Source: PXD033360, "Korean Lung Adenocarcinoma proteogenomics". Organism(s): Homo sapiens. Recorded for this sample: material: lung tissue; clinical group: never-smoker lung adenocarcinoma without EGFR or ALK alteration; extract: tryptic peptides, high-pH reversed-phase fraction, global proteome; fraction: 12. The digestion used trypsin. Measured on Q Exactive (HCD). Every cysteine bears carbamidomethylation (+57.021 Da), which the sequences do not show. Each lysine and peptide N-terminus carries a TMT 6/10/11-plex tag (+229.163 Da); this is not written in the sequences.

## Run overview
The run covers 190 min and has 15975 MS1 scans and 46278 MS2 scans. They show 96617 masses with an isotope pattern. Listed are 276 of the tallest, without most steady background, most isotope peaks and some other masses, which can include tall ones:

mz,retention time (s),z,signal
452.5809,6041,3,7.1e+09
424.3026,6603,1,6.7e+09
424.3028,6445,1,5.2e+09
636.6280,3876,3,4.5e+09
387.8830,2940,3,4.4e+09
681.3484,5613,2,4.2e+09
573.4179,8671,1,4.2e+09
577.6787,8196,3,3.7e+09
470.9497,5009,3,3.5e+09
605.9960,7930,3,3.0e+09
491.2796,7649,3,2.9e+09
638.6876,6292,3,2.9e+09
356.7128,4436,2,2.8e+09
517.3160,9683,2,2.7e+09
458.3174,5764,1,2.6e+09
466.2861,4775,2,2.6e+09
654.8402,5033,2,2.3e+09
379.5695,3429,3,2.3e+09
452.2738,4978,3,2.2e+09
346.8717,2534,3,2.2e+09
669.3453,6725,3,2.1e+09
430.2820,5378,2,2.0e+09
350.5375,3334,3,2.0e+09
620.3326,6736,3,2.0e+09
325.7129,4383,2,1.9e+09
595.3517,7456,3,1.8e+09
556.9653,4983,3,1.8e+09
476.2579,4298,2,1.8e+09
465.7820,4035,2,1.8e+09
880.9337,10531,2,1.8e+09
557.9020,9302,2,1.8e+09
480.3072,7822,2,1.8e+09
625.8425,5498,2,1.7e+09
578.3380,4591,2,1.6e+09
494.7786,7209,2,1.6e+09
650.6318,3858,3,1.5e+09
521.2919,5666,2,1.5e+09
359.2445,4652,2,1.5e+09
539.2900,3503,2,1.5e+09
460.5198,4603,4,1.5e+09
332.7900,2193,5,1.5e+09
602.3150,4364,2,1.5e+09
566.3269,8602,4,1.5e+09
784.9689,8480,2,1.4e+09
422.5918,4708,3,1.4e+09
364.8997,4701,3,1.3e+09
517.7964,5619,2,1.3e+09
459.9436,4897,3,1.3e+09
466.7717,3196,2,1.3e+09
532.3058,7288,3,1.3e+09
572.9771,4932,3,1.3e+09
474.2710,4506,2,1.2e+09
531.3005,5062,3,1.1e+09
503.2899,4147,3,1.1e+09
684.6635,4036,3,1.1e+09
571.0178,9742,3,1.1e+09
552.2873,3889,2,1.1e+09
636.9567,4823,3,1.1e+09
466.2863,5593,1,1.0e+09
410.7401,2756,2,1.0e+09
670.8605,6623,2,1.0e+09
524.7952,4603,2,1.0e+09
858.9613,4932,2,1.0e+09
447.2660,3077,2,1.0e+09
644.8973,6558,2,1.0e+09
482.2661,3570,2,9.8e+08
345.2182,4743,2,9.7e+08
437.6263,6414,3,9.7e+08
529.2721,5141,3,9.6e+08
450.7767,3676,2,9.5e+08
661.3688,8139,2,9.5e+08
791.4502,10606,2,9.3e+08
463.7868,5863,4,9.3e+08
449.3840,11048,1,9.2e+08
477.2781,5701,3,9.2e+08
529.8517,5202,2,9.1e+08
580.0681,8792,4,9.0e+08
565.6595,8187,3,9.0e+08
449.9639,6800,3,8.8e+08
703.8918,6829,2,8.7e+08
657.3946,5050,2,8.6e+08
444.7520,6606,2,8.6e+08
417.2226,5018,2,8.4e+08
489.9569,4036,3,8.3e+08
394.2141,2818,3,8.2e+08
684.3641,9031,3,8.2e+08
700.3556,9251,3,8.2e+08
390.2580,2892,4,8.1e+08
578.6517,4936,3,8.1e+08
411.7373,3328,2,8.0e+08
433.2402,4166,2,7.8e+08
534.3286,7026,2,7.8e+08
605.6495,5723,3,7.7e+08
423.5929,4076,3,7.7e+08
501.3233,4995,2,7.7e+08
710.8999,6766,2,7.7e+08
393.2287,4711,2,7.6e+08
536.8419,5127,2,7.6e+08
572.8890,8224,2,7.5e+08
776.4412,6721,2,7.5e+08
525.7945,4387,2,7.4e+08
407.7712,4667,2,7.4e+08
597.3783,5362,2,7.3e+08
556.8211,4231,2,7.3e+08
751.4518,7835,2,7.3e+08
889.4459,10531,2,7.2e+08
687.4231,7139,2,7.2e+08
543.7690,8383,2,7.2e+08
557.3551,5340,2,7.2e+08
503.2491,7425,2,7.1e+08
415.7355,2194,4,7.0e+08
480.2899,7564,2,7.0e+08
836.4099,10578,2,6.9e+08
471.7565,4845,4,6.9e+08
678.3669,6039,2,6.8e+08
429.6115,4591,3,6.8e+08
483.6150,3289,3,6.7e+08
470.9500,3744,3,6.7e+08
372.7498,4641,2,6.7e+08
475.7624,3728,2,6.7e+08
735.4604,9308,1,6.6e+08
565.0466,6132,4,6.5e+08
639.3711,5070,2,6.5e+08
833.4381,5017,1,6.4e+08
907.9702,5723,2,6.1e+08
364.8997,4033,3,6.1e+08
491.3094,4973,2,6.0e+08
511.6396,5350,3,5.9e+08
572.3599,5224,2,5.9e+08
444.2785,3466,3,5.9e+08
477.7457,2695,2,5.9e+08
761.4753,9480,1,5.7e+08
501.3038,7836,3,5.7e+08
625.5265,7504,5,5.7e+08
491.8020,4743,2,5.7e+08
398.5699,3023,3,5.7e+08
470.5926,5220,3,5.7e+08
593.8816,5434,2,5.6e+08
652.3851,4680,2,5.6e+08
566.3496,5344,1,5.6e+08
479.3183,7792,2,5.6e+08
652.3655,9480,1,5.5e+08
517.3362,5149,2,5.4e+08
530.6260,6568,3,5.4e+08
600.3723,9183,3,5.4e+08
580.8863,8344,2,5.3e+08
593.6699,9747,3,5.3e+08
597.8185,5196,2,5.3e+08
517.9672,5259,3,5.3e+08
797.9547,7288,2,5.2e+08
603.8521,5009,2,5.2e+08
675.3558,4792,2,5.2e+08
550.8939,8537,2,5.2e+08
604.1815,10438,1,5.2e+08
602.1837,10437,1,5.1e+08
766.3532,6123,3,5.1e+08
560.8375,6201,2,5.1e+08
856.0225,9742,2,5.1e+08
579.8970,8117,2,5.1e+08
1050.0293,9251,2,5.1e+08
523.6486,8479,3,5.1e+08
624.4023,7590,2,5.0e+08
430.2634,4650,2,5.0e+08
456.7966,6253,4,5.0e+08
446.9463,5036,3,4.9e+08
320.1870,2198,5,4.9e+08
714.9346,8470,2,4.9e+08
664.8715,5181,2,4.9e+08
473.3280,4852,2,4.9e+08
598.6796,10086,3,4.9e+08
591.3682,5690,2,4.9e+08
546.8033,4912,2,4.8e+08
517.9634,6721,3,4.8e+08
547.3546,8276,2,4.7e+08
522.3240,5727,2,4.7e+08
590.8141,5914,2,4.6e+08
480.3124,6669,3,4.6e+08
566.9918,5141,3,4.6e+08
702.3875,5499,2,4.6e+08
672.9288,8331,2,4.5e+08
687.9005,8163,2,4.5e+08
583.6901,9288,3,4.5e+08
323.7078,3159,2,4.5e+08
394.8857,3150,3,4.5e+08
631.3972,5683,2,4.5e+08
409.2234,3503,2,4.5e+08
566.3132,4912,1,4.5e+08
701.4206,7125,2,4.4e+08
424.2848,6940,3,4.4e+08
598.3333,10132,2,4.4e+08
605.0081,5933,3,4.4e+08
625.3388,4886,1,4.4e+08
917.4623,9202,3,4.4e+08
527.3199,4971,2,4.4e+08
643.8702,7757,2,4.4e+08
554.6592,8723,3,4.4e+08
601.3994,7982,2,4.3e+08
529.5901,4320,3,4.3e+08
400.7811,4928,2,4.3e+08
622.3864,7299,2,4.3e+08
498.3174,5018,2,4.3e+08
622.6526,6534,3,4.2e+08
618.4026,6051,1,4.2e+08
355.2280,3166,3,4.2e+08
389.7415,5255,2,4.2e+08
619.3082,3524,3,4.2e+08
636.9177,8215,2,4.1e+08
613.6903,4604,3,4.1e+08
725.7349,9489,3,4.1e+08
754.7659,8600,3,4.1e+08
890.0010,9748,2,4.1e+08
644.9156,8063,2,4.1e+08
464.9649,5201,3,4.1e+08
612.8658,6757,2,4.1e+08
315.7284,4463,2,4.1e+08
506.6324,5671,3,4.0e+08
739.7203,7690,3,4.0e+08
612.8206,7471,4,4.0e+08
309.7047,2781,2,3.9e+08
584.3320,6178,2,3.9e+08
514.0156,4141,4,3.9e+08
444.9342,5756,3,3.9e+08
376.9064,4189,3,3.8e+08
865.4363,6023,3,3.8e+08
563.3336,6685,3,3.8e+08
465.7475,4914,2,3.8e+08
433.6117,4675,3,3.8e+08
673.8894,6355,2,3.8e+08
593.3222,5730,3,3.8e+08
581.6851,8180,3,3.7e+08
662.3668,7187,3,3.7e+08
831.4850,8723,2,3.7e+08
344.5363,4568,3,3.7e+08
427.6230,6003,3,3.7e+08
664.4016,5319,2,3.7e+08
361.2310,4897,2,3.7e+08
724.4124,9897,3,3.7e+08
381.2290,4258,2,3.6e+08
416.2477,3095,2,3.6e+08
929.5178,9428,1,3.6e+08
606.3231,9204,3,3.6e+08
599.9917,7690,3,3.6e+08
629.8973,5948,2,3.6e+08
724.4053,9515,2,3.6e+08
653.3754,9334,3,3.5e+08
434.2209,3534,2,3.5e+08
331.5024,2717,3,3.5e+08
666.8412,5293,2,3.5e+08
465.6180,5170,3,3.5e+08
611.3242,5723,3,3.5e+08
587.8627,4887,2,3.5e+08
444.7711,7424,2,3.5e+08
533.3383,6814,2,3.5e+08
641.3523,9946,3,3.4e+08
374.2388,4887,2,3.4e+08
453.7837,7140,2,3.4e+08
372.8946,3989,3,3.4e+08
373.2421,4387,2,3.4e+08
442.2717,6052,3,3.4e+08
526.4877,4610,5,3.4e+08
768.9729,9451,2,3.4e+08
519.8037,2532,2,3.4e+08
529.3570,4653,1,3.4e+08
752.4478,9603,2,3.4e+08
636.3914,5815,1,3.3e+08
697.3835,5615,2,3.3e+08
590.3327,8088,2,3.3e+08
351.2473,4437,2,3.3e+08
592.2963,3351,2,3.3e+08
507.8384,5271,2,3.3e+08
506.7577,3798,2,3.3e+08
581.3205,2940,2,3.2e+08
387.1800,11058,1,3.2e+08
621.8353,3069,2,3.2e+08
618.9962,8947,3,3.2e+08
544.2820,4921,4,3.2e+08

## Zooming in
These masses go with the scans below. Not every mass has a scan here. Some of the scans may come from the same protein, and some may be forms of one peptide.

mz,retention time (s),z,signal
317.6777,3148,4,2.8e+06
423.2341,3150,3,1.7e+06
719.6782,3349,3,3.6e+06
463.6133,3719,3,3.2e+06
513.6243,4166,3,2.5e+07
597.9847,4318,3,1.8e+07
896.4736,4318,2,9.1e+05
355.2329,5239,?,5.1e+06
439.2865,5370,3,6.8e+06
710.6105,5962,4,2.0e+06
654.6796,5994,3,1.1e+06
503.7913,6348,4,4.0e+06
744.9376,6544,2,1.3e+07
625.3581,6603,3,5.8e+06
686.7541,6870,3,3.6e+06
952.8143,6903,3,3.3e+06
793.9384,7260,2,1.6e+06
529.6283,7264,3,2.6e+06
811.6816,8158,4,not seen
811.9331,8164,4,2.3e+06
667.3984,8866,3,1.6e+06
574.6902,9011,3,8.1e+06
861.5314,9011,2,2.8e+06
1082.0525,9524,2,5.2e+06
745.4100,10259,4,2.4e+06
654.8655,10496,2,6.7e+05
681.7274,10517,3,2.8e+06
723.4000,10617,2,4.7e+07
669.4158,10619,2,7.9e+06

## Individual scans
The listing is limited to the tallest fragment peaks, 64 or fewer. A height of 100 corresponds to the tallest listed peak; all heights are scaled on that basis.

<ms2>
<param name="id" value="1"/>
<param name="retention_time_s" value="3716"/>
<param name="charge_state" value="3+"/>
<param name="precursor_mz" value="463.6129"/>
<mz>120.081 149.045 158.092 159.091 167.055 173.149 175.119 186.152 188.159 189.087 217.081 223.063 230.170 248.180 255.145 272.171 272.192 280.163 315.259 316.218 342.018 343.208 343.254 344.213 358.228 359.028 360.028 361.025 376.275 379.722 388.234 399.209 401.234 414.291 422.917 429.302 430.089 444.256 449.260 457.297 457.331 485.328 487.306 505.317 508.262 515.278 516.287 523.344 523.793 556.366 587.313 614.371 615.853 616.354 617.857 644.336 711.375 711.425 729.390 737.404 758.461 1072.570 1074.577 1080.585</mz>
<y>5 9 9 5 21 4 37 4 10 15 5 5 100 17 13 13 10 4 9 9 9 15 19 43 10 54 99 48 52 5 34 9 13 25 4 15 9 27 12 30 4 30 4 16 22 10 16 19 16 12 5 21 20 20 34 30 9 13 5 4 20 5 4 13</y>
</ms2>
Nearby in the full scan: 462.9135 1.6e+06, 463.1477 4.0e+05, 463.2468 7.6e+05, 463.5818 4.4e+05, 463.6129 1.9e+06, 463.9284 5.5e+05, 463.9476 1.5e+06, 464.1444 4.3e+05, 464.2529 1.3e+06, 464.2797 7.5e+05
Match: IAAENREK (0.90)
Fragment annotation: 230.170 is whole tag, 315.259 is a1, 343.254 is b1, 376.275 is y1, 379.722 is y4-NH3^2, 388.234 is y4^2, 414.291 is b2, 457.331 is a3, 485.328 is b3, 487.306 is y2-H2O, 505.317 is y2, 515.278 is y7-NH3^2, 523.793 is y7^2, 614.371 is b4

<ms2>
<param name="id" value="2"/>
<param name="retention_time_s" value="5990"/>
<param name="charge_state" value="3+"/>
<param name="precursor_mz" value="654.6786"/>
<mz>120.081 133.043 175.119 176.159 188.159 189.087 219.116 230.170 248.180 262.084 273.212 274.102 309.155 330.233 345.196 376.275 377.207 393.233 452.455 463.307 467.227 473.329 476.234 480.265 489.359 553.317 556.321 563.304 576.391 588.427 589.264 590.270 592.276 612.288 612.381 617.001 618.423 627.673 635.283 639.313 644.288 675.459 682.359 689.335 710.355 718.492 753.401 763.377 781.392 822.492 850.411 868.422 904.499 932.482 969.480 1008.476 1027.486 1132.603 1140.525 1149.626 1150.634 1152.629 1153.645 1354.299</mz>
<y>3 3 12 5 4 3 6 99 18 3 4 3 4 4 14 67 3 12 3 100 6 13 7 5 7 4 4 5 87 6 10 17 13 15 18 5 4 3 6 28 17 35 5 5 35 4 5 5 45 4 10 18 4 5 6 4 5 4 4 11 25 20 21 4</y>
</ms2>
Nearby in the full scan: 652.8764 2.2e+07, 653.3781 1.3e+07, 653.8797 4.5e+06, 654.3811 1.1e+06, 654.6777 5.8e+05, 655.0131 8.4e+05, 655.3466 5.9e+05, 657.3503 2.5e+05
Match: YSTEASTGNM(ox)VISK (0.99)
Fragment annotation: 189.087 is int(ST), 230.170 is whole tag, 262.084 is int(NM(ox)), 376.275 is y1, 393.233 is b1, 463.307 is y2, 480.265 is b2, 553.317 is a3, 563.304 is b3-H2O, 576.391 is y3, 675.459 is y4, 682.359 is y11-H2O^2, 710.355 is b4, 753.401 is a5, 763.377 is b5-H2O, 781.392 is b5, 822.492 is y5, 850.411 is b6-H2O, 868.422 is b6, 969.480 is b7, 1008.476 is b8-H2O, 1140.525 is b9

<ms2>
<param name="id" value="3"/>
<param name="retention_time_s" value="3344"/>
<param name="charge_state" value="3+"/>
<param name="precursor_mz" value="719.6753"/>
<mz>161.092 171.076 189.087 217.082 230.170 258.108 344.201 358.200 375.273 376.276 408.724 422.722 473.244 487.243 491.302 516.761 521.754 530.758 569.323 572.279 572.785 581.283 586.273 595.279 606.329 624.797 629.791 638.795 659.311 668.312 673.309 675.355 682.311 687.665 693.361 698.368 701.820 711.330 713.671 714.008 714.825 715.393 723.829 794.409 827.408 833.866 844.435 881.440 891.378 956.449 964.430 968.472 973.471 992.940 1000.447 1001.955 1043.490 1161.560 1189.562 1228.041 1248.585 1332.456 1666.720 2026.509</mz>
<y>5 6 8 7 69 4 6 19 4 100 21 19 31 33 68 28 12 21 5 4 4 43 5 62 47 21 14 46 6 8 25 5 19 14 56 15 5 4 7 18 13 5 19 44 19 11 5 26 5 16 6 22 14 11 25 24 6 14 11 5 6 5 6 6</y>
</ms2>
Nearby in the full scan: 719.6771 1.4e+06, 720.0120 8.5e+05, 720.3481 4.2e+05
Match: AREEEESESSTSDDK (0.99)
Fragment annotation: 161.092 is int(ST-CO), 171.076 is int(ST-H2O), 189.087 is int(ST), 217.082 is int(ES), 230.170 is whole tag, 358.200 is b4^2, 376.276 is y1, 422.722 is b5^2, 487.243 is b6^2, 491.302 is y2, 521.754 is b7-H2O^2, 530.758 is b7^2, 569.323 is b3-NH3, 586.273 is b8-H2O^2, 595.279 is b8^2, 606.329 is y3, 629.791 is b9-H2O^2, 638.795 is b9^2, 673.309 is b10-H2O^2, 675.355 is y4-H2O, 682.311 is b10^2, 693.361 is y4, 698.368 is b4-NH3, 713.671 is prec-H2O^3, 714.008 is prec-NH3^3, 715.393 is b4, 723.829 is b11-H2O^2, 794.409 is y5, 827.408 is b5-NH3, 833.866 is b13^2, 844.435 is b5, 881.440 is y6, 891.378 is b14^2, 956.449 is b6-NH3, 968.472 is y7, 973.471 is b6, 1043.490 is b7-NH3, 1161.560 is a8, 1189.562 is b8, 1666.720 is b13

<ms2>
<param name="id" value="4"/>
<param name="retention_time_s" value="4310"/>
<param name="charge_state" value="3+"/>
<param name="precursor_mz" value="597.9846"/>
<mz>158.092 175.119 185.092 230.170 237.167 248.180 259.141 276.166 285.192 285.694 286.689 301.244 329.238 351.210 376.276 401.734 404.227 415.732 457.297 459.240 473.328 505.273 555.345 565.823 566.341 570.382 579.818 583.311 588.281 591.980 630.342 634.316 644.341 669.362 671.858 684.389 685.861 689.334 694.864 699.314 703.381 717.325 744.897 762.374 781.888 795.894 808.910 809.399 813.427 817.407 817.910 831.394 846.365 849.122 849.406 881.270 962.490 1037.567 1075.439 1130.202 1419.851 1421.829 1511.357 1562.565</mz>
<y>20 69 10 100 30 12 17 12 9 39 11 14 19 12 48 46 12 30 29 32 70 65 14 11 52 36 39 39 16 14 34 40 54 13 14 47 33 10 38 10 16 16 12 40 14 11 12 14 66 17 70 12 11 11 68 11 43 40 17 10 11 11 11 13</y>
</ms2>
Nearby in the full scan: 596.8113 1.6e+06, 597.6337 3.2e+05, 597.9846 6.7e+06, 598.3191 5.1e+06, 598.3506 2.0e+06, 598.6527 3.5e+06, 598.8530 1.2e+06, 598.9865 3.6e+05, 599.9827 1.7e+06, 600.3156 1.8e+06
Match: VSREELSQETQTR (0.99)
Fragment annotation: 158.092 is y1-NH3, 175.119 is y1, 230.170 is whole tag, 259.141 is y2-NH3, 276.166 is y2, 286.689 is b3^2, 301.244 is a1, 329.238 is b1, 351.210 is b4^2, 404.227 is y3, 415.732 is b5^2, 505.273 is y4, 555.345 is b3-NH3, 579.818 is b8^2, 591.980 is prec-H2O^3, 634.316 is y5, 644.341 is b9^2, 684.389 is b4-NH3, 685.861 is b10-H2O^2, 694.864 is b10^2, 762.374 is y6, 813.427 is b5-NH3, 831.394 is y7-H2O, 849.406 is y7, 962.490 is y8

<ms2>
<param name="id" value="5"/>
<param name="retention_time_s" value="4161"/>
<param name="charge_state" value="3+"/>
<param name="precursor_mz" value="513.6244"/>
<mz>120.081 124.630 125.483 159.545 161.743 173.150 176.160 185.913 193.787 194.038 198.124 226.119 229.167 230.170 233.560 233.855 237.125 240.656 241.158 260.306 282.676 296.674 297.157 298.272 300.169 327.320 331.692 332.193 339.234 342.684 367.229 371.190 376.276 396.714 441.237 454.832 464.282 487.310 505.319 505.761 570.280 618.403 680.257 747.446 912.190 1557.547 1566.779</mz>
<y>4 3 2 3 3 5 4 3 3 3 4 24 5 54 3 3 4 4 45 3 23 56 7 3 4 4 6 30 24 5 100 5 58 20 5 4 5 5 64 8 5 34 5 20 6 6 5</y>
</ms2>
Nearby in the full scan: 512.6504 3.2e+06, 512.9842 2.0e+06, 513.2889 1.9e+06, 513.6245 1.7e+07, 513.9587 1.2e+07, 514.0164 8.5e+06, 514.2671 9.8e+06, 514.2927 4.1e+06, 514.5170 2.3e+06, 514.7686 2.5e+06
Match: HPQAEEIEK (0.99)
Fragment annotation: 198.124 is int(PQ-CO), 226.119 is int(PQ), 230.170 is whole tag, 296.674 is b3^2, 297.157 is int(PQA), 332.193 is b4^2, 339.234 is a1, 367.229 is b1, 376.276 is y1, 396.714 is b5^2, 464.282 is b2, 487.310 is y2-H2O, 505.319 is y2, 618.403 is y3, 747.446 is y4

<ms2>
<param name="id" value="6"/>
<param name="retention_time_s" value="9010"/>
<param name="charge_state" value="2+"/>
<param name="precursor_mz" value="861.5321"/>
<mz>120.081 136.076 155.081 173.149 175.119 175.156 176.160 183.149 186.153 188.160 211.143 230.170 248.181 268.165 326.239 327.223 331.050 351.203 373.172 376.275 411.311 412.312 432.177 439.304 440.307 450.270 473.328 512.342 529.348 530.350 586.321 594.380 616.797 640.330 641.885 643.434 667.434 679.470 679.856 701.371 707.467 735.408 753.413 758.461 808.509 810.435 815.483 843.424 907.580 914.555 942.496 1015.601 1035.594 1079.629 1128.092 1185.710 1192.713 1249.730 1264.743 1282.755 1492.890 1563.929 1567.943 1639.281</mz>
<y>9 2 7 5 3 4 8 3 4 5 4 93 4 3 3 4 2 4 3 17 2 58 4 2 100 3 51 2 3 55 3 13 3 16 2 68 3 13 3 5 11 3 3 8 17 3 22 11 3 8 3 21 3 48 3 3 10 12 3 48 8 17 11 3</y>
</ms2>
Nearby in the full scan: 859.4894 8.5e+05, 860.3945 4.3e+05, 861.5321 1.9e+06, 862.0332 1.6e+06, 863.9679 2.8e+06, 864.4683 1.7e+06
Match: PLPGITVGDIGPK (0.99)
Fragment annotation: 155.081 is int(PG), 183.149 is int(LP-CO), 211.143 is int(LP), 230.170 is whole tag, 268.165 is int(LPG), 327.223 is b1, 373.172 is int(TVGD), 376.275 is y1, 412.312 is a2, 440.307 is b2, 473.328 is y2, 512.342 is y3-H2O, 530.350 is y3, 594.380 is b4, 641.885 is y11^2, 643.434 is y4, 679.470 is a5, 707.467 is b5, 758.461 is y5, 808.509 is b6, 815.483 is y6, 907.580 is b7, 914.555 is y7, 1015.601 is y8, 1079.629 is b9, 1185.710 is y10, 1192.713 is b10, 1249.730 is b11, 1264.743 is y11-H2O, 1282.755 is y11

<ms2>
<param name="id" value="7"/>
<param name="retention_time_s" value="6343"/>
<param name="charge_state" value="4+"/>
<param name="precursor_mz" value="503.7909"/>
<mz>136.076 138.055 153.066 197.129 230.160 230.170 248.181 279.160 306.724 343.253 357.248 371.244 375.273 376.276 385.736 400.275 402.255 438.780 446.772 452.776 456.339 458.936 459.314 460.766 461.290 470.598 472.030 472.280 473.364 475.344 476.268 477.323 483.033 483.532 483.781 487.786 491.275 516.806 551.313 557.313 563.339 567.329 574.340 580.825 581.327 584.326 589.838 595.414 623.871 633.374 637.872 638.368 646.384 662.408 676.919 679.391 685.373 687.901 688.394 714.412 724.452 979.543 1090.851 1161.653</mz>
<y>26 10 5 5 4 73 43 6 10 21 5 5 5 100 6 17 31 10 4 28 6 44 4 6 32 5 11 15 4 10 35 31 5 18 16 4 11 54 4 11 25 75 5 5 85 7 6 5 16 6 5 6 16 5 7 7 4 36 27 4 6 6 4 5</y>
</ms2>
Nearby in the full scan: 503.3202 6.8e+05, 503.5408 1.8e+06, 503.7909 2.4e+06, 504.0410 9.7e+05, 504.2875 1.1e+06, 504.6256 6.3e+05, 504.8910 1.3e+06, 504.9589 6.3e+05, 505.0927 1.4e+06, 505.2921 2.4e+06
Match: LLREYQELM(ox)NTK (0.90)
Fragment annotation: 136.076 is immonium Y, 230.160 is y2-H2O^2, 230.170 is whole tag, 306.724 is b3^2, 343.253 is b1, 371.244 is b4^2, 376.276 is y1, 452.776 is b5^2, 456.339 is b2, 459.314 is y2-H2O, 477.323 is y2, 487.786 is prec-CH4SO^4, 516.806 is b6^2, 574.340 is y3-NH3, 581.327 is b7^2, 595.414 is b3-NH3, 637.872 is b8^2, 638.368 is b8^2 13C, 724.452 is b4-NH3, 1161.653 is b7

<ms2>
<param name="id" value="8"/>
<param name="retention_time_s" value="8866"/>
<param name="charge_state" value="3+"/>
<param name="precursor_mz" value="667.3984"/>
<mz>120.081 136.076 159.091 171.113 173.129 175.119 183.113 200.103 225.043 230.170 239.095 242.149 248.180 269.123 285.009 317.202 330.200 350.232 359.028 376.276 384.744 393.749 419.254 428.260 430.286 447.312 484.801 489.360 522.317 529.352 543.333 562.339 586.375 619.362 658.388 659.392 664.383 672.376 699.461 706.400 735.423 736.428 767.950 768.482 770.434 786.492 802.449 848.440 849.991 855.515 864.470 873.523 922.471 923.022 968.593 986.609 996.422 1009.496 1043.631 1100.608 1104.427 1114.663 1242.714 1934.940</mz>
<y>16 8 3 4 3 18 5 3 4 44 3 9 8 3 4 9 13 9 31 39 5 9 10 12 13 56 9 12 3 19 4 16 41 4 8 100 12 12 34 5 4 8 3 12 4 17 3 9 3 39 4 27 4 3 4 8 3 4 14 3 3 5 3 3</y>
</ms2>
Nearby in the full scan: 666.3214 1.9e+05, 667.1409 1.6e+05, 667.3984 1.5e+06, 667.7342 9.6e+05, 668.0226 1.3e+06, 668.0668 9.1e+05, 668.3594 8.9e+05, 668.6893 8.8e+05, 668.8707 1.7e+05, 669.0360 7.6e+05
Match: SIVGLSSLGAQVPDAK (0.99)
Fragment annotation: 171.113 is int(GL), 200.103 is int(AQ), 230.170 is whole tag, 242.149 is int(LGA), 317.202 is b1, 330.200 is y4^2, 376.276 is y1, 430.286 is b2, 447.312 is y2, 529.352 is b3, 562.339 is y3, 586.375 is b4, 659.392 is y4, 699.461 is b5, 768.482 is b6-H2O, 786.492 is b6, 855.515 is b7-H2O, 873.523 is b7, 968.593 is b8-H2O, 986.609 is b8, 1043.631 is b9, 1114.663 is b10, 1242.714 is b11

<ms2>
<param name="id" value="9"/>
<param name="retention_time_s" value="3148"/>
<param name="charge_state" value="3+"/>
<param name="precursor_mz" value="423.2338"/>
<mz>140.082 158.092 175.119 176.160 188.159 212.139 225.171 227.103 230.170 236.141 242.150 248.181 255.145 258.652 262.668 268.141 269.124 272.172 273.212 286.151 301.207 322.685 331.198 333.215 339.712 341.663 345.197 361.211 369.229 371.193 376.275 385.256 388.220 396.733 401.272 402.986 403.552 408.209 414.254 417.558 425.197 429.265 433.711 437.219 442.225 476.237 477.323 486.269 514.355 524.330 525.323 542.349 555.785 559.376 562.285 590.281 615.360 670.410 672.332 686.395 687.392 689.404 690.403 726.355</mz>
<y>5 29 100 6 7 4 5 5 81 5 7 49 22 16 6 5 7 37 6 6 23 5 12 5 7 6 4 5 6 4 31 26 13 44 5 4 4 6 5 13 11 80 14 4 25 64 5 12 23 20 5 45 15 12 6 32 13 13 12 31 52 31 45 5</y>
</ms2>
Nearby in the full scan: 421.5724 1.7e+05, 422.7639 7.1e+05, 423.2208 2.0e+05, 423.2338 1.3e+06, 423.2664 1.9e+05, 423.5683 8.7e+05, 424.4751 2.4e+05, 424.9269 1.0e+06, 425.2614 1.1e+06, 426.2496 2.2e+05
Match: MDNHRIPR (0.99)
Fragment annotation: 158.092 is y1-NH3, 175.119 is y1, 230.170 is whole tag, 255.145 is y2-NH3, 262.668 is y4-NH3^2, 272.172 is y2, 331.198 is y5-NH3^2, 333.215 is a1, 339.712 is y5^2, 361.211 is b1, 385.256 is y3, 388.220 is y6-NH3^2, 396.733 is y6^2, 408.209 is int(NHR), 417.558 is prec-NH3^3, 433.711 is b5-NH3^2, 442.225 is b5^2, 476.237 is b2, 524.330 is y4-NH3, 562.285 is a3, 590.281 is b3

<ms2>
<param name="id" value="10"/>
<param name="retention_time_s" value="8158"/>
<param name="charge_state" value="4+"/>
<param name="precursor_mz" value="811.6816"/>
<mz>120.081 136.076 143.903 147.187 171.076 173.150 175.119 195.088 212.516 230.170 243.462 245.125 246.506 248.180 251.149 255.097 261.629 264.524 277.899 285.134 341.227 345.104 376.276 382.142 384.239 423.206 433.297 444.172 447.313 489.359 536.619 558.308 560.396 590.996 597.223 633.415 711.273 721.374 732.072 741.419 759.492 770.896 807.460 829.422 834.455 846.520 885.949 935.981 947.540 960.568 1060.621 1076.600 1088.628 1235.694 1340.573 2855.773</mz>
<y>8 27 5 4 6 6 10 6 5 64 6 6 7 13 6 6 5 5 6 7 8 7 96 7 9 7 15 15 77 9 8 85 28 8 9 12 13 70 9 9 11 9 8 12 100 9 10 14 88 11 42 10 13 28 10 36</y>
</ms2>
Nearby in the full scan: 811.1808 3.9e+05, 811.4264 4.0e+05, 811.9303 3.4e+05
Match: NVDYLLIHGTADDNVHFQNSAQIAK with an M+2 precursor (0.98)
Fragment annotation: 120.081 is immonium F, 136.076 is immonium Y, 195.088 is int(HG), 230.170 is whole tag, 251.149 is int(IH), 285.134 is int(HF), 345.104 is int(DDN), 376.276 is y1, 444.172 is int(DDNV), 447.313 is y2, 558.308 is b3, 560.396 is y3, 721.374 is b4, 759.492 is y5, 834.455 is b5, 846.520 is y6, 885.949 is b14^2, 947.540 is b6, 960.568 is y7, 1060.621 is b7, 1088.628 is y8, 1235.694 is y9

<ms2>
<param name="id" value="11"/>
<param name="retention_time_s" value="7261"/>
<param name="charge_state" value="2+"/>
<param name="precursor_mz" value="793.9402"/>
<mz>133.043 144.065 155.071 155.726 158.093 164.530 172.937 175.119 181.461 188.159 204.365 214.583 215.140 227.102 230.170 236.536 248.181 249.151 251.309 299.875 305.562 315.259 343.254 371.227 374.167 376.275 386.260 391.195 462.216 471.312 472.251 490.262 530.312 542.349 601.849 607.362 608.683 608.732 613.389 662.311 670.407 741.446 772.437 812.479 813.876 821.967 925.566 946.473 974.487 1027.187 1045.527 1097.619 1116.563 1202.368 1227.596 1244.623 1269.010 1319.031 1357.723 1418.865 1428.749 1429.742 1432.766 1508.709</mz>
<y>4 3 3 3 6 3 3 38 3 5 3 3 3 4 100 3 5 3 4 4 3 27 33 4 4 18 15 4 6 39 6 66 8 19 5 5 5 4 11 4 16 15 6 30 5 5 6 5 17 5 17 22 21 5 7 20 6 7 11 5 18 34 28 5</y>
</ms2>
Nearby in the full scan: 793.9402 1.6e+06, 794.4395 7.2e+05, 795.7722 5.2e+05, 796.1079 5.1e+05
Match: LQAAGAALGDVSER (0.99)
Fragment annotation: 158.093 is y1-NH3, 175.119 is y1, 230.170 is whole tag, 315.259 is a1, 343.254 is b1, 374.167 is y3-NH3, 391.195 is y3, 471.312 is b2, 472.251 is y4-H2O, 490.262 is y4, 542.349 is b3, 613.389 is b4, 662.311 is y6, 670.407 is b5, 741.446 is b6, 812.479 is b7, 925.566 is b8, 974.487 is y10, 1045.527 is y11, 1097.619 is b10, 1116.563 is y12, 1227.596 is y13-NH3, 1244.623 is y13

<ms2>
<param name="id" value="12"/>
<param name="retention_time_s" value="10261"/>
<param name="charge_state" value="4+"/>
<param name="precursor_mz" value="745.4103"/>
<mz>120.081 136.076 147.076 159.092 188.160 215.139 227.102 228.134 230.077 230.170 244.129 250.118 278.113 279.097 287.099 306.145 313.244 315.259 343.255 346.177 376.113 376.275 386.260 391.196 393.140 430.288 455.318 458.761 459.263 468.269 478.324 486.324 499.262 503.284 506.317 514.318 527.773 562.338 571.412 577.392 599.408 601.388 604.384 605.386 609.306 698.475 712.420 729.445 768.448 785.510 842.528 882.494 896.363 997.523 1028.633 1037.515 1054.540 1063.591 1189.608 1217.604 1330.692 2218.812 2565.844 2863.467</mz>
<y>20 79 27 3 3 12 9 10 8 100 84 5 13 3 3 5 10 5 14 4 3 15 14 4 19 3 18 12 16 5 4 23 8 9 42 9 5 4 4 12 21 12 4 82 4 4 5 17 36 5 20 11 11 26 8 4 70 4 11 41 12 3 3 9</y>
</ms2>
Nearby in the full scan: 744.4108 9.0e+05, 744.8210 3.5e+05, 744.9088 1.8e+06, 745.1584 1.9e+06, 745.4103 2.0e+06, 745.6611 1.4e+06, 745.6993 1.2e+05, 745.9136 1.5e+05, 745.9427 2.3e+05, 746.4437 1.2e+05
Match: LYVYNDGYLLNYDLSVLQKPQ with an M+2 precursor (0.98)
Fragment annotation: 136.076 is immonium Y, 147.076 is y1, 227.102 is y2-NH3, 228.134 is int(LN), 230.077 is int(ND), 230.170 is whole tag, 244.129 is y2, 250.118 is int(YN-CO), 278.113 is int(YN), 279.097 is int(YD), 287.099 is int(NDG), 315.259 is a1, 343.255 is b1, 391.196 is int(LNY), 393.140 is int(YND), 455.318 is int(KP), 478.324 is a2, 486.324 is int(QK), 506.317 is b2, 577.392 is a3, 599.408 is int(LQK), 601.388 is y3, 605.386 is b3, 698.475 is int(VLQK), 712.420 is y4-NH3, 729.445 is y4, 768.448 is b4, 842.528 is y5, 882.494 is b5, 997.523 is b6, 1028.633 is y7, 1037.515 is b7-NH3, 1054.540 is b7, 1189.608 is a8, 1217.604 is b8, 1330.692 is b9

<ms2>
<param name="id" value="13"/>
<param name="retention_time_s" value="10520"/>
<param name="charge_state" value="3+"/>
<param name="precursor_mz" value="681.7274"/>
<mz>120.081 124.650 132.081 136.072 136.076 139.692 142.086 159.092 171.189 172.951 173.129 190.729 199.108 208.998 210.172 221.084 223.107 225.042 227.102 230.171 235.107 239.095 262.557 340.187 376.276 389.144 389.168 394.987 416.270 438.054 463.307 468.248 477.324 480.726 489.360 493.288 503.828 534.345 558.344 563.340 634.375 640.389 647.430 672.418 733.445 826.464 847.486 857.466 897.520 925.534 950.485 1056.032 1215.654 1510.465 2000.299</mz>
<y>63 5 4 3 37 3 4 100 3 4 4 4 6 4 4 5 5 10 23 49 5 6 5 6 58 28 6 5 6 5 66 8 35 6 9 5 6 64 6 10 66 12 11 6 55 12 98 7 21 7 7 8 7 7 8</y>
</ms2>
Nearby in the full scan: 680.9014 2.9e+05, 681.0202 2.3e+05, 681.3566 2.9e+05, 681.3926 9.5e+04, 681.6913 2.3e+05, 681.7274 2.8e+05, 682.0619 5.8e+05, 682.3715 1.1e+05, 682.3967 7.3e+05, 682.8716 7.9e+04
Match: SVFAVNWISYLASK (0.99)
Fragment annotation: 120.081 is immonium F, 136.076 is immonium Y, 159.092 is immonium W, 230.171 is whole tag, 376.276 is y1, 416.270 is b2, 463.307 is y2, 534.345 is y3, 563.340 is b3, 634.375 is b4, 647.430 is y4, 733.445 is b5, 847.486 is b6, 897.520 is y6

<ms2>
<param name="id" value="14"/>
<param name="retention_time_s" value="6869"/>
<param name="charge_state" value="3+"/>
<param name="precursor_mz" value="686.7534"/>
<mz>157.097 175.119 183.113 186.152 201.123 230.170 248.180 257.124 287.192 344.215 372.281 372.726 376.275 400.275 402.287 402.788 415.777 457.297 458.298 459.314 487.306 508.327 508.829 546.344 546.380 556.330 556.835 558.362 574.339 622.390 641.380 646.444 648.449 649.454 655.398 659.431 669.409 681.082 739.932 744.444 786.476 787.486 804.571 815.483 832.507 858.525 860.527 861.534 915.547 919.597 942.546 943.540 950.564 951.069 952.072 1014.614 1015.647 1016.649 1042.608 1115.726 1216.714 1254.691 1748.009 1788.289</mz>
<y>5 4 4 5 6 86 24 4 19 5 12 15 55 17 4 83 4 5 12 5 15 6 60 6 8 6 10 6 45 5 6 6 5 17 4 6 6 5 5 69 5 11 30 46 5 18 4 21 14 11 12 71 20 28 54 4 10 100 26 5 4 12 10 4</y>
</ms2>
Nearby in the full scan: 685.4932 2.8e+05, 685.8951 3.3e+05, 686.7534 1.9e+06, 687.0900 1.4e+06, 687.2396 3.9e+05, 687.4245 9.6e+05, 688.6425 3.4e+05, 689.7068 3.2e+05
Match: GLSSLGAQVPDAKK (0.99)
Fragment annotation: 183.113 is int(LS-H2O), 201.123 is int(LS), 230.170 is whole tag, 257.124 is int(GAQ), 287.192 is b1, 372.281 is a2, 376.275 is y1, 400.275 is b2, 402.788 is y3^2, 459.314 is a3, 487.306 is b3, 508.829 is y5^2, 546.344 is a4, 556.330 is b4-H2O, 558.362 is y6^2, 574.339 is b4, 622.390 is y7^2, 641.380 is int(PDAK), 669.409 is b5-H2O, 681.082 is prec-NH3^3, 744.444 is b6, 786.476 is y11^2, 787.486 is a7, 804.571 is y3, 815.483 is b7, 915.547 is a8, 919.597 is y4, 943.540 is b8, 1014.614 is a9, 1016.649 is y5, 1042.608 is b9, 1115.726 is y6, 1254.691 is b11

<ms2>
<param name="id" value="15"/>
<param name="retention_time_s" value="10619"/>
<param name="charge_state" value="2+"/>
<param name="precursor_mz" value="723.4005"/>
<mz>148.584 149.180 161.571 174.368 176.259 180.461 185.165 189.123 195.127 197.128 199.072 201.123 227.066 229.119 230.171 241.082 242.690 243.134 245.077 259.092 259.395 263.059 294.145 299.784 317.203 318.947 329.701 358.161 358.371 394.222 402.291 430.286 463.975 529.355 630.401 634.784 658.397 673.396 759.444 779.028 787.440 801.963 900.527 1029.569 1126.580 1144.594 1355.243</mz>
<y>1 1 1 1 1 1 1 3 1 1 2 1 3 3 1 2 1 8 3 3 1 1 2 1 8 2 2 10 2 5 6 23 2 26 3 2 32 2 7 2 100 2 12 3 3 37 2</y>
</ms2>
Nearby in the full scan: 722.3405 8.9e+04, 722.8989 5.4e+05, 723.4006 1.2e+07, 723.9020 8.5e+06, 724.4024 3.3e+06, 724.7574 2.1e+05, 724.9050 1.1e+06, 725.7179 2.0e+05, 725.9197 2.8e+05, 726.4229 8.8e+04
Match: SIVEEIEDLVA (0.99)
Fragment annotation: 189.123 is y2, 201.123 is int(VE-CO), 227.066 is int(ED-H2O), 229.119 is int(VE), 230.171 is whole tag, 241.082 is int(EE-H2O), 243.134 is int(EI), 245.077 is int(ED), 259.092 is int(EE), 317.203 is b1, 358.161 is int(VEE), 402.291 is a2, 430.286 is b2, 529.355 is b3, 630.401 is a4, 658.397 is b4, 759.444 is a5, 787.440 is b5, 900.527 is b6, 1029.569 is b7, 1126.580 is b8-H2O, 1144.594 is b8

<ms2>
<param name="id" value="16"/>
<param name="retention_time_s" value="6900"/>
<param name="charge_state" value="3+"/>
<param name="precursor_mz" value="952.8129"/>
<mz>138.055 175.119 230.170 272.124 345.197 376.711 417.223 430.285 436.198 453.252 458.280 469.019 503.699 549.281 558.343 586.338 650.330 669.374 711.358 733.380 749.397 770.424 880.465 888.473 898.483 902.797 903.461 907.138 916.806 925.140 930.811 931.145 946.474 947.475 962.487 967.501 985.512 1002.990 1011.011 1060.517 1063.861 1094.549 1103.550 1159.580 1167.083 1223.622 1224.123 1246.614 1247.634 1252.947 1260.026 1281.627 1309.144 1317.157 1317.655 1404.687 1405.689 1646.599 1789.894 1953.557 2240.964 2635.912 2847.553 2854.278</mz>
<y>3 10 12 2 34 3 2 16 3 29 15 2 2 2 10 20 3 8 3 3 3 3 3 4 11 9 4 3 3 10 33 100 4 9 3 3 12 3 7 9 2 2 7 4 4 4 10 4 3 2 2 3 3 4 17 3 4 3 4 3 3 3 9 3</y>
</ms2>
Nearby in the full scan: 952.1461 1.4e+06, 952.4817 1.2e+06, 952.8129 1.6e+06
Match: DIQM(ox)TQTPSSLSASLGDRVSISCR with an M+2 precursor (0.85); another sequence or form (0.15)
Fragment annotation: 175.119 is y1, 230.170 is whole tag, 272.124 is int(PSS), 345.197 is b1, 430.285 is a2, 458.280 is b2, 558.343 is a3, 586.338 is b3, 669.374 is b4-CH4SO, 733.380 is b4, 770.424 is b5-CH4SO, 898.483 is b6-CH4SO, 930.811 is prec-CH4SO^3, 931.145 is prec-CH4SO^3 13C, 946.474 is prec-NH3^3, 962.487 is b6, 1011.011 is y19^2, 1246.614 is y23-H2O^2, 1247.634 is b9

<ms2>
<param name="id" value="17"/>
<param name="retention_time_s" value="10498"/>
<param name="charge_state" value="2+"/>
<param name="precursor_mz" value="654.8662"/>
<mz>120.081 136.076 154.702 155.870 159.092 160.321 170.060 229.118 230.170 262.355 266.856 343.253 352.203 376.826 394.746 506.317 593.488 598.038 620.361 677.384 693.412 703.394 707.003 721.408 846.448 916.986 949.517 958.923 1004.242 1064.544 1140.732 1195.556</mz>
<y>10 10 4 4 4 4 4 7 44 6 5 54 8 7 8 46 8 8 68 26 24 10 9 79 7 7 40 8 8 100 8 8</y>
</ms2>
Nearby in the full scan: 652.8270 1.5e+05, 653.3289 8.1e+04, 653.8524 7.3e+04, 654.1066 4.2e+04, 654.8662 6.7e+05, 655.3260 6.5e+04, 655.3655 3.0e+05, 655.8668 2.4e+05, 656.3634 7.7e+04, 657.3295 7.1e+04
Match: LYNTLDDLL (0.99)
Fragment annotation: 136.076 is immonium Y, 229.118 is int(LD), 230.170 is whole tag, 343.253 is b1, 506.317 is b2, 620.361 is b3, 693.412 is a4, 703.394 is b4-H2O, 721.408 is b4, 949.517 is b6, 1064.544 is b7

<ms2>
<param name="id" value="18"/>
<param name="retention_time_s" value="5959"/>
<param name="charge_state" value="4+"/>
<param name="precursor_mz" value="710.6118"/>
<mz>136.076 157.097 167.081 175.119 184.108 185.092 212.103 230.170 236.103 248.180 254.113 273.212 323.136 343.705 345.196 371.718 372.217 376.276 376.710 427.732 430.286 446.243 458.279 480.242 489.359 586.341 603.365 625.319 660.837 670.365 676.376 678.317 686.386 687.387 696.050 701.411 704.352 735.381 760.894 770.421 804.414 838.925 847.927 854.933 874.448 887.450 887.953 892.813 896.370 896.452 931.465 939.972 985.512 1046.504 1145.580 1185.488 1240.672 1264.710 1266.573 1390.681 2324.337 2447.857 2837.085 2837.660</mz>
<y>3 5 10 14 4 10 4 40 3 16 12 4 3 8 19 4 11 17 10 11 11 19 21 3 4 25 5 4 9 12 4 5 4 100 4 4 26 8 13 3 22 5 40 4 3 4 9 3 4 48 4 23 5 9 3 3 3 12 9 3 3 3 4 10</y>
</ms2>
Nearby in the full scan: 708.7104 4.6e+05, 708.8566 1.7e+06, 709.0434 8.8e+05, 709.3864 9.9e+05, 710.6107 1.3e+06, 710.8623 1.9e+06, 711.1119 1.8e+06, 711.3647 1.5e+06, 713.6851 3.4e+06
Match: DIQMTQTPSSLSASLGDRVSISCR with an M+1 precursor (0.85); another sequence or form (0.15)
Fragment annotation: 175.119 is y1, 230.170 is whole tag, 345.196 is b1, 430.286 is a2, 458.279 is b2, 586.341 is b3, 625.319 is y11^2, 660.837 is y12^2, 704.352 is y13^2, 760.894 is y14^2, 804.414 is y15^2, 838.925 is y16-H2O^2, 847.927 is y16^2, 887.450 is y17-H2O^2, 887.953 is y17-H2O^2 13C, 896.452 is y17^2, 1145.580 is y10-NH3, 1390.681 is y13-NH3

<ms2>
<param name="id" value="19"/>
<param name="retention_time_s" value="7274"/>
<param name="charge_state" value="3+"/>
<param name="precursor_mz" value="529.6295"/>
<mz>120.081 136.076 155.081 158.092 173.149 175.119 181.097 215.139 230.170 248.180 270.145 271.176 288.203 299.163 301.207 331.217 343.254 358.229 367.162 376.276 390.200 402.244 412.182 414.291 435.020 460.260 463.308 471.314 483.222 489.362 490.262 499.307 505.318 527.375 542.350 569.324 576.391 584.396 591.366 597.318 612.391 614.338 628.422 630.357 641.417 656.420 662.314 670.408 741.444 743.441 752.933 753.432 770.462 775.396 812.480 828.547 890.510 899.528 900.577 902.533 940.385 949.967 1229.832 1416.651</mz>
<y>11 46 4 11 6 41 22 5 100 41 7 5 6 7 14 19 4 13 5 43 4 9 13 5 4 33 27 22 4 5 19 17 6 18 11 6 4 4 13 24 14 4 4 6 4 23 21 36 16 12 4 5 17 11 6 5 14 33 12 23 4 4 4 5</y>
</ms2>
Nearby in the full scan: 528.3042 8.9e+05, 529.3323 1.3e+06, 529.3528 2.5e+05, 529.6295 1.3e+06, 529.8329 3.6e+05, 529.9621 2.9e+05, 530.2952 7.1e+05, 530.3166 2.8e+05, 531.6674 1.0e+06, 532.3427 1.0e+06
The same neutral mass as scan 11, in a different charge state and at about the same time. Recurring here: that scan's b2, b3, b5, b6, b7, y1, y4 and y6.
Match: LQAAGAALGDVSER (0.99)
Fragment annotation: 158.092 is y1-NH3, 175.119 is y1, 230.170 is whole tag, 343.254 is b1, 471.314 is b2, 490.262 is y4, 542.350 is b3, 662.314 is y6, 670.408 is b5, 741.444 is b6, 775.396 is y7, 812.480 is b7

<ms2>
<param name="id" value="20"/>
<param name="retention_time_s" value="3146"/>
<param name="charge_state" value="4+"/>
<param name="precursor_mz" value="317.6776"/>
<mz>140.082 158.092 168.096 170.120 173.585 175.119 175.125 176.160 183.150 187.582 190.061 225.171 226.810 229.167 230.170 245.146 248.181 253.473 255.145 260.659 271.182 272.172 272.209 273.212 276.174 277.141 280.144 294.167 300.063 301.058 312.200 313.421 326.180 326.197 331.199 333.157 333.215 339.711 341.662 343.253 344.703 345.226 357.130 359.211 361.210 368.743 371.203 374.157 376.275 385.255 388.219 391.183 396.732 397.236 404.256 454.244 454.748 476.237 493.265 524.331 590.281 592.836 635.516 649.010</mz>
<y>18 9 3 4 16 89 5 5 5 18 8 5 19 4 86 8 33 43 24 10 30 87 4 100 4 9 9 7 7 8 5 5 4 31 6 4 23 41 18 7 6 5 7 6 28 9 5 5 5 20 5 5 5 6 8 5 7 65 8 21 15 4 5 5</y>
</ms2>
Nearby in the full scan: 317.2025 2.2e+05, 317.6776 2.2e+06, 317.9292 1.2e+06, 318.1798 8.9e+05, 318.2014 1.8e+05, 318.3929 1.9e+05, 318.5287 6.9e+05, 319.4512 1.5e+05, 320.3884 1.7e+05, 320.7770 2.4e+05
The same neutral mass as scan 9, in a different charge state and at about the same time. Recurring here: that scan's b1, b2, b3, y1, y2, y3, y5^2 and y6^2.
Match: MDNHRIPR (0.99)
Fragment annotation: 158.092 is y1-NH3, 175.119 is y1, 226.810 is y5^3, 230.170 is whole tag, 255.145 is y2-NH3, 271.182 is y4^2, 272.172 is y2, 294.167 is int(HR), 313.421 is prec-NH3^4, 331.199 is y5-NH3^2, 333.215 is a1, 339.711 is y5^2, 361.210 is b1, 385.255 is y3, 388.219 is y6-NH3^2, 396.732 is y6^2, 454.244 is y7^2, 476.237 is b2, 524.331 is y4-NH3, 590.281 is b3

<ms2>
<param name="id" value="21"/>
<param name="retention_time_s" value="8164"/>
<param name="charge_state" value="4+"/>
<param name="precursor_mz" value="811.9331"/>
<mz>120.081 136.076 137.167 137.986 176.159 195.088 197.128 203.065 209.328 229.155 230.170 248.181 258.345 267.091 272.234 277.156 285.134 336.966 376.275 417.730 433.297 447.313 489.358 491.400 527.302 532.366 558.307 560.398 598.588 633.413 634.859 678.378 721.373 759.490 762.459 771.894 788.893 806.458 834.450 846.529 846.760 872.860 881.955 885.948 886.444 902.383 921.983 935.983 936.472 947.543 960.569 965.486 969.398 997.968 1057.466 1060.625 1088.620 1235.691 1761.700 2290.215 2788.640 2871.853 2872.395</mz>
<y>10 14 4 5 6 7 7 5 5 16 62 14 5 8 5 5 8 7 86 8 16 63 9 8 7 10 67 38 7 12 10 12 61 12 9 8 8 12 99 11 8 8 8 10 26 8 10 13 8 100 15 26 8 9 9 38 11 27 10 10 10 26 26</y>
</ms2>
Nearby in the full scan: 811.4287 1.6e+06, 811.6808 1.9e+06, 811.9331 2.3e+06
Match: NVDYLLIHGTADDNVHFQNSAQIAK with an M+3 precursor (0.90); NVDYLLIHGTADDN(deam)VHFQNSAQIAK with an M+2 precursor (0.05)
The extra dalton could be deamidation or an isotope peak.
Fragment annotation under the best match: 120.081 is immonium F, 136.076 is immonium Y, 195.088 is int(HG), 230.170 is whole tag, 277.156 is int(YL), 285.134 is int(HF), 376.275 is y1, 447.313 is y2, 558.307 is b3, 560.398 is y3, 678.378 is b10^2, 721.373 is b4, 759.490 is y5, 806.458 is a5, 834.450 is b5, 846.529 is y6, 885.948 is b14^2, 886.444 is b14^2 13C, 947.543 is b6, 960.569 is y7, 1060.625 is b7, 1088.620 is y8, 1235.691 is y9

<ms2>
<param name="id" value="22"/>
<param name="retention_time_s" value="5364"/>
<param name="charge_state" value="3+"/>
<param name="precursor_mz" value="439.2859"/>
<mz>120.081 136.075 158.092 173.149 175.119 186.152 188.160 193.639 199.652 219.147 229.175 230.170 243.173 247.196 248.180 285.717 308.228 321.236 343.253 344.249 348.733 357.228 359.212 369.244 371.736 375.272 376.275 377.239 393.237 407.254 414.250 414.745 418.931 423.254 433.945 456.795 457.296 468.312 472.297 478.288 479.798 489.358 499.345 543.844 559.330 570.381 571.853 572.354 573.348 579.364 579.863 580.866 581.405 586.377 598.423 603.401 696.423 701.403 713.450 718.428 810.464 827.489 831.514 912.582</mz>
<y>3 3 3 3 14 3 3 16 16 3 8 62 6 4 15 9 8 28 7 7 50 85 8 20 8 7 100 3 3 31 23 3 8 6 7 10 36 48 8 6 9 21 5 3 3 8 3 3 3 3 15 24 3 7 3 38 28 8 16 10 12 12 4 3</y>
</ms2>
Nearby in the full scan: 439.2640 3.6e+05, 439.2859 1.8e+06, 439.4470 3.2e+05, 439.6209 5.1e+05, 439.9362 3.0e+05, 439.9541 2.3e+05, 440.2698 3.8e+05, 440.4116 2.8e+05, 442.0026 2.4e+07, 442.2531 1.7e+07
Match: RVLDNIK (0.99)
Fragment annotation: 193.639 is b1^2, 230.170 is whole tag, 243.173 is b2^2, 357.228 is b4^2, 376.275 is y1, 407.254 is y5-H2O^2, 414.250 is b5^2, 468.312 is b2-NH3, 489.358 is y2, 586.377 is y3-NH3, 598.423 is b3, 603.401 is y3, 696.423 is b4-NH3, 701.403 is y4-NH3, 713.450 is b4, 718.428 is y4, 810.464 is b5-NH3, 827.489 is b5, 831.514 is y5

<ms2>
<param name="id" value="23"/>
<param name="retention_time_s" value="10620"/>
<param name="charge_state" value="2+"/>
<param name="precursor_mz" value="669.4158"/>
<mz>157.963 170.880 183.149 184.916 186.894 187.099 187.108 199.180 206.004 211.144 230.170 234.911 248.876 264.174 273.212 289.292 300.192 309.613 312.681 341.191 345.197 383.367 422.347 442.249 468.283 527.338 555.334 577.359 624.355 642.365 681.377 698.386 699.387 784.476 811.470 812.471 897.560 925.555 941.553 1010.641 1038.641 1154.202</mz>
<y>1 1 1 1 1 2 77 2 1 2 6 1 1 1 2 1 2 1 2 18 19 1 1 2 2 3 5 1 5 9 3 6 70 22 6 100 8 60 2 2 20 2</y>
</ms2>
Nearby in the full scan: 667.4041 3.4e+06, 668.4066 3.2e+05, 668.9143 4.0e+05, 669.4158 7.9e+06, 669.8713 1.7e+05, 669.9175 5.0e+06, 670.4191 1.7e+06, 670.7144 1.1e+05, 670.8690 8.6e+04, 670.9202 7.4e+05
Match: DPLSGLLLLPA (0.99)
Fragment annotation: 183.149 is int(PL-CO), 187.108 is y2, 211.144 is int(PL), 230.170 is whole tag, 300.192 is y3, 345.197 is b1, 442.249 is b2, 468.283 is int(PLSGL), 527.338 is a3, 555.334 is b3, 624.355 is b4-H2O, 642.365 is b4, 681.377 is b5-H2O, 699.387 is b5, 784.476 is a6, 812.471 is b6, 897.560 is a7, 925.555 is b7, 1010.641 is a8, 1038.641 is b8

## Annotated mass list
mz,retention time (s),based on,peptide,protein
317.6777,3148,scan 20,MDNHRIPR,ACOX1
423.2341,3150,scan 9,MDNHRIPR,ACOX1
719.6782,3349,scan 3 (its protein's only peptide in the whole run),AREEEESESSTSDDK,MTERF4 (rests on one peptide)
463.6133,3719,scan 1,IAAENREK,MYO18A
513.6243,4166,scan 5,HPQAEEIEK,EVPL
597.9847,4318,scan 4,VSREELSQETQTR,EVPL
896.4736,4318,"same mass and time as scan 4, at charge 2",VSREELSQETQTR,EVPL
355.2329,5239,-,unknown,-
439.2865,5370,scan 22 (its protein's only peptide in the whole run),RVLDNIK,POLR3A (rests on one peptide)
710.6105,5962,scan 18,DIQMTQTPSSLSASLGDRVSISCR with an M+1 precursor,-
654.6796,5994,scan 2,YSTEASTGNM(ox)VISK,OLFM4
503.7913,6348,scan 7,LLREYQELM(ox)NTK,"KRT5 (or a close relative), a contaminant"
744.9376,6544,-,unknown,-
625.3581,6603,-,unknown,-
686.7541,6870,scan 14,GLSSLGAQVPDAKK,RPN2
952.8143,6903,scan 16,DIQM(ox)TQTPSSLSASLGDRVSISCR with an M+2 precursor,-
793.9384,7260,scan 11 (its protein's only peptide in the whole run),LQAAGAALGDVSER,DENND1A (rests on one peptide)
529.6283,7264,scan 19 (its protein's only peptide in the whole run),LQAAGAALGDVSER,DENND1A (rests on one peptide)
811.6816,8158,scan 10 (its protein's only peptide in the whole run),NVDYLLIHGTADDNVHFQNSAQIAK with an M+2 precursor,FAP (rests on one peptide)
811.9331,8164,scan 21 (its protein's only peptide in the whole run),NVDYLLIHGTADDNVHFQNSAQIAK with an M+3 precursor,FAP (rests on one peptide)
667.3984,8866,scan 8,SIVGLSSLGAQVPDAK,RPN2
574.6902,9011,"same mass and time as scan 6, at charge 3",PLPGITVGDIGPK,ACOX1
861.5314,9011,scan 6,PLPGITVGDIGPK,ACOX1
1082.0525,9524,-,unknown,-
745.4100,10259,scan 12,LYVYNDGYLLNYDLSVLQKPQ with an M+2 precursor,OLFM4
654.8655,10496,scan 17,LYNTLDDLL,OLFM4
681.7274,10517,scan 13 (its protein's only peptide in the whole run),SVFAVNWISYLASK,FAP (rests on one peptide)
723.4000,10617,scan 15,SIVEEIEDLVA,RPN2
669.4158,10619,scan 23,DPLSGLLLLPA,EVPL

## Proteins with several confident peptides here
- Scans 2, 12 and 17: 3 peptides of Olfactomedin-4 (OLFM4, Q6UX06). These scans cover residues 305-313, 396-409 and 490-510 of its 510 residues.
- Scans 4, 5 and 23: 3 peptides of Envoplakin (EVPL, Q92817). These scans cover residues 109-117, 1666-1678 and 2003-2013 of its 2033 residues.
- Scans 6, 9 and 20: 2 peptides of Peroxisomal acyl-coenzyme A oxidase 1 (ACOX1, Q15067). These scans cover residues 217-229 and 242-249 of its 660 residues.
- Scans 8, 14 and 15: 3 peptides of Dolichyl-diphosphooligosaccharide--protein glycosyltransferase subunit 2 (RPN2, P04844). These scans cover residues 54-70 and 179-189 of its 631 residues.
- Scans 10, 13 and 21: 2 peptides of Prolyl endopeptidase FAP (FAP, Q12884). These scans cover residues 551-564 and 691-715 of its 760 residues.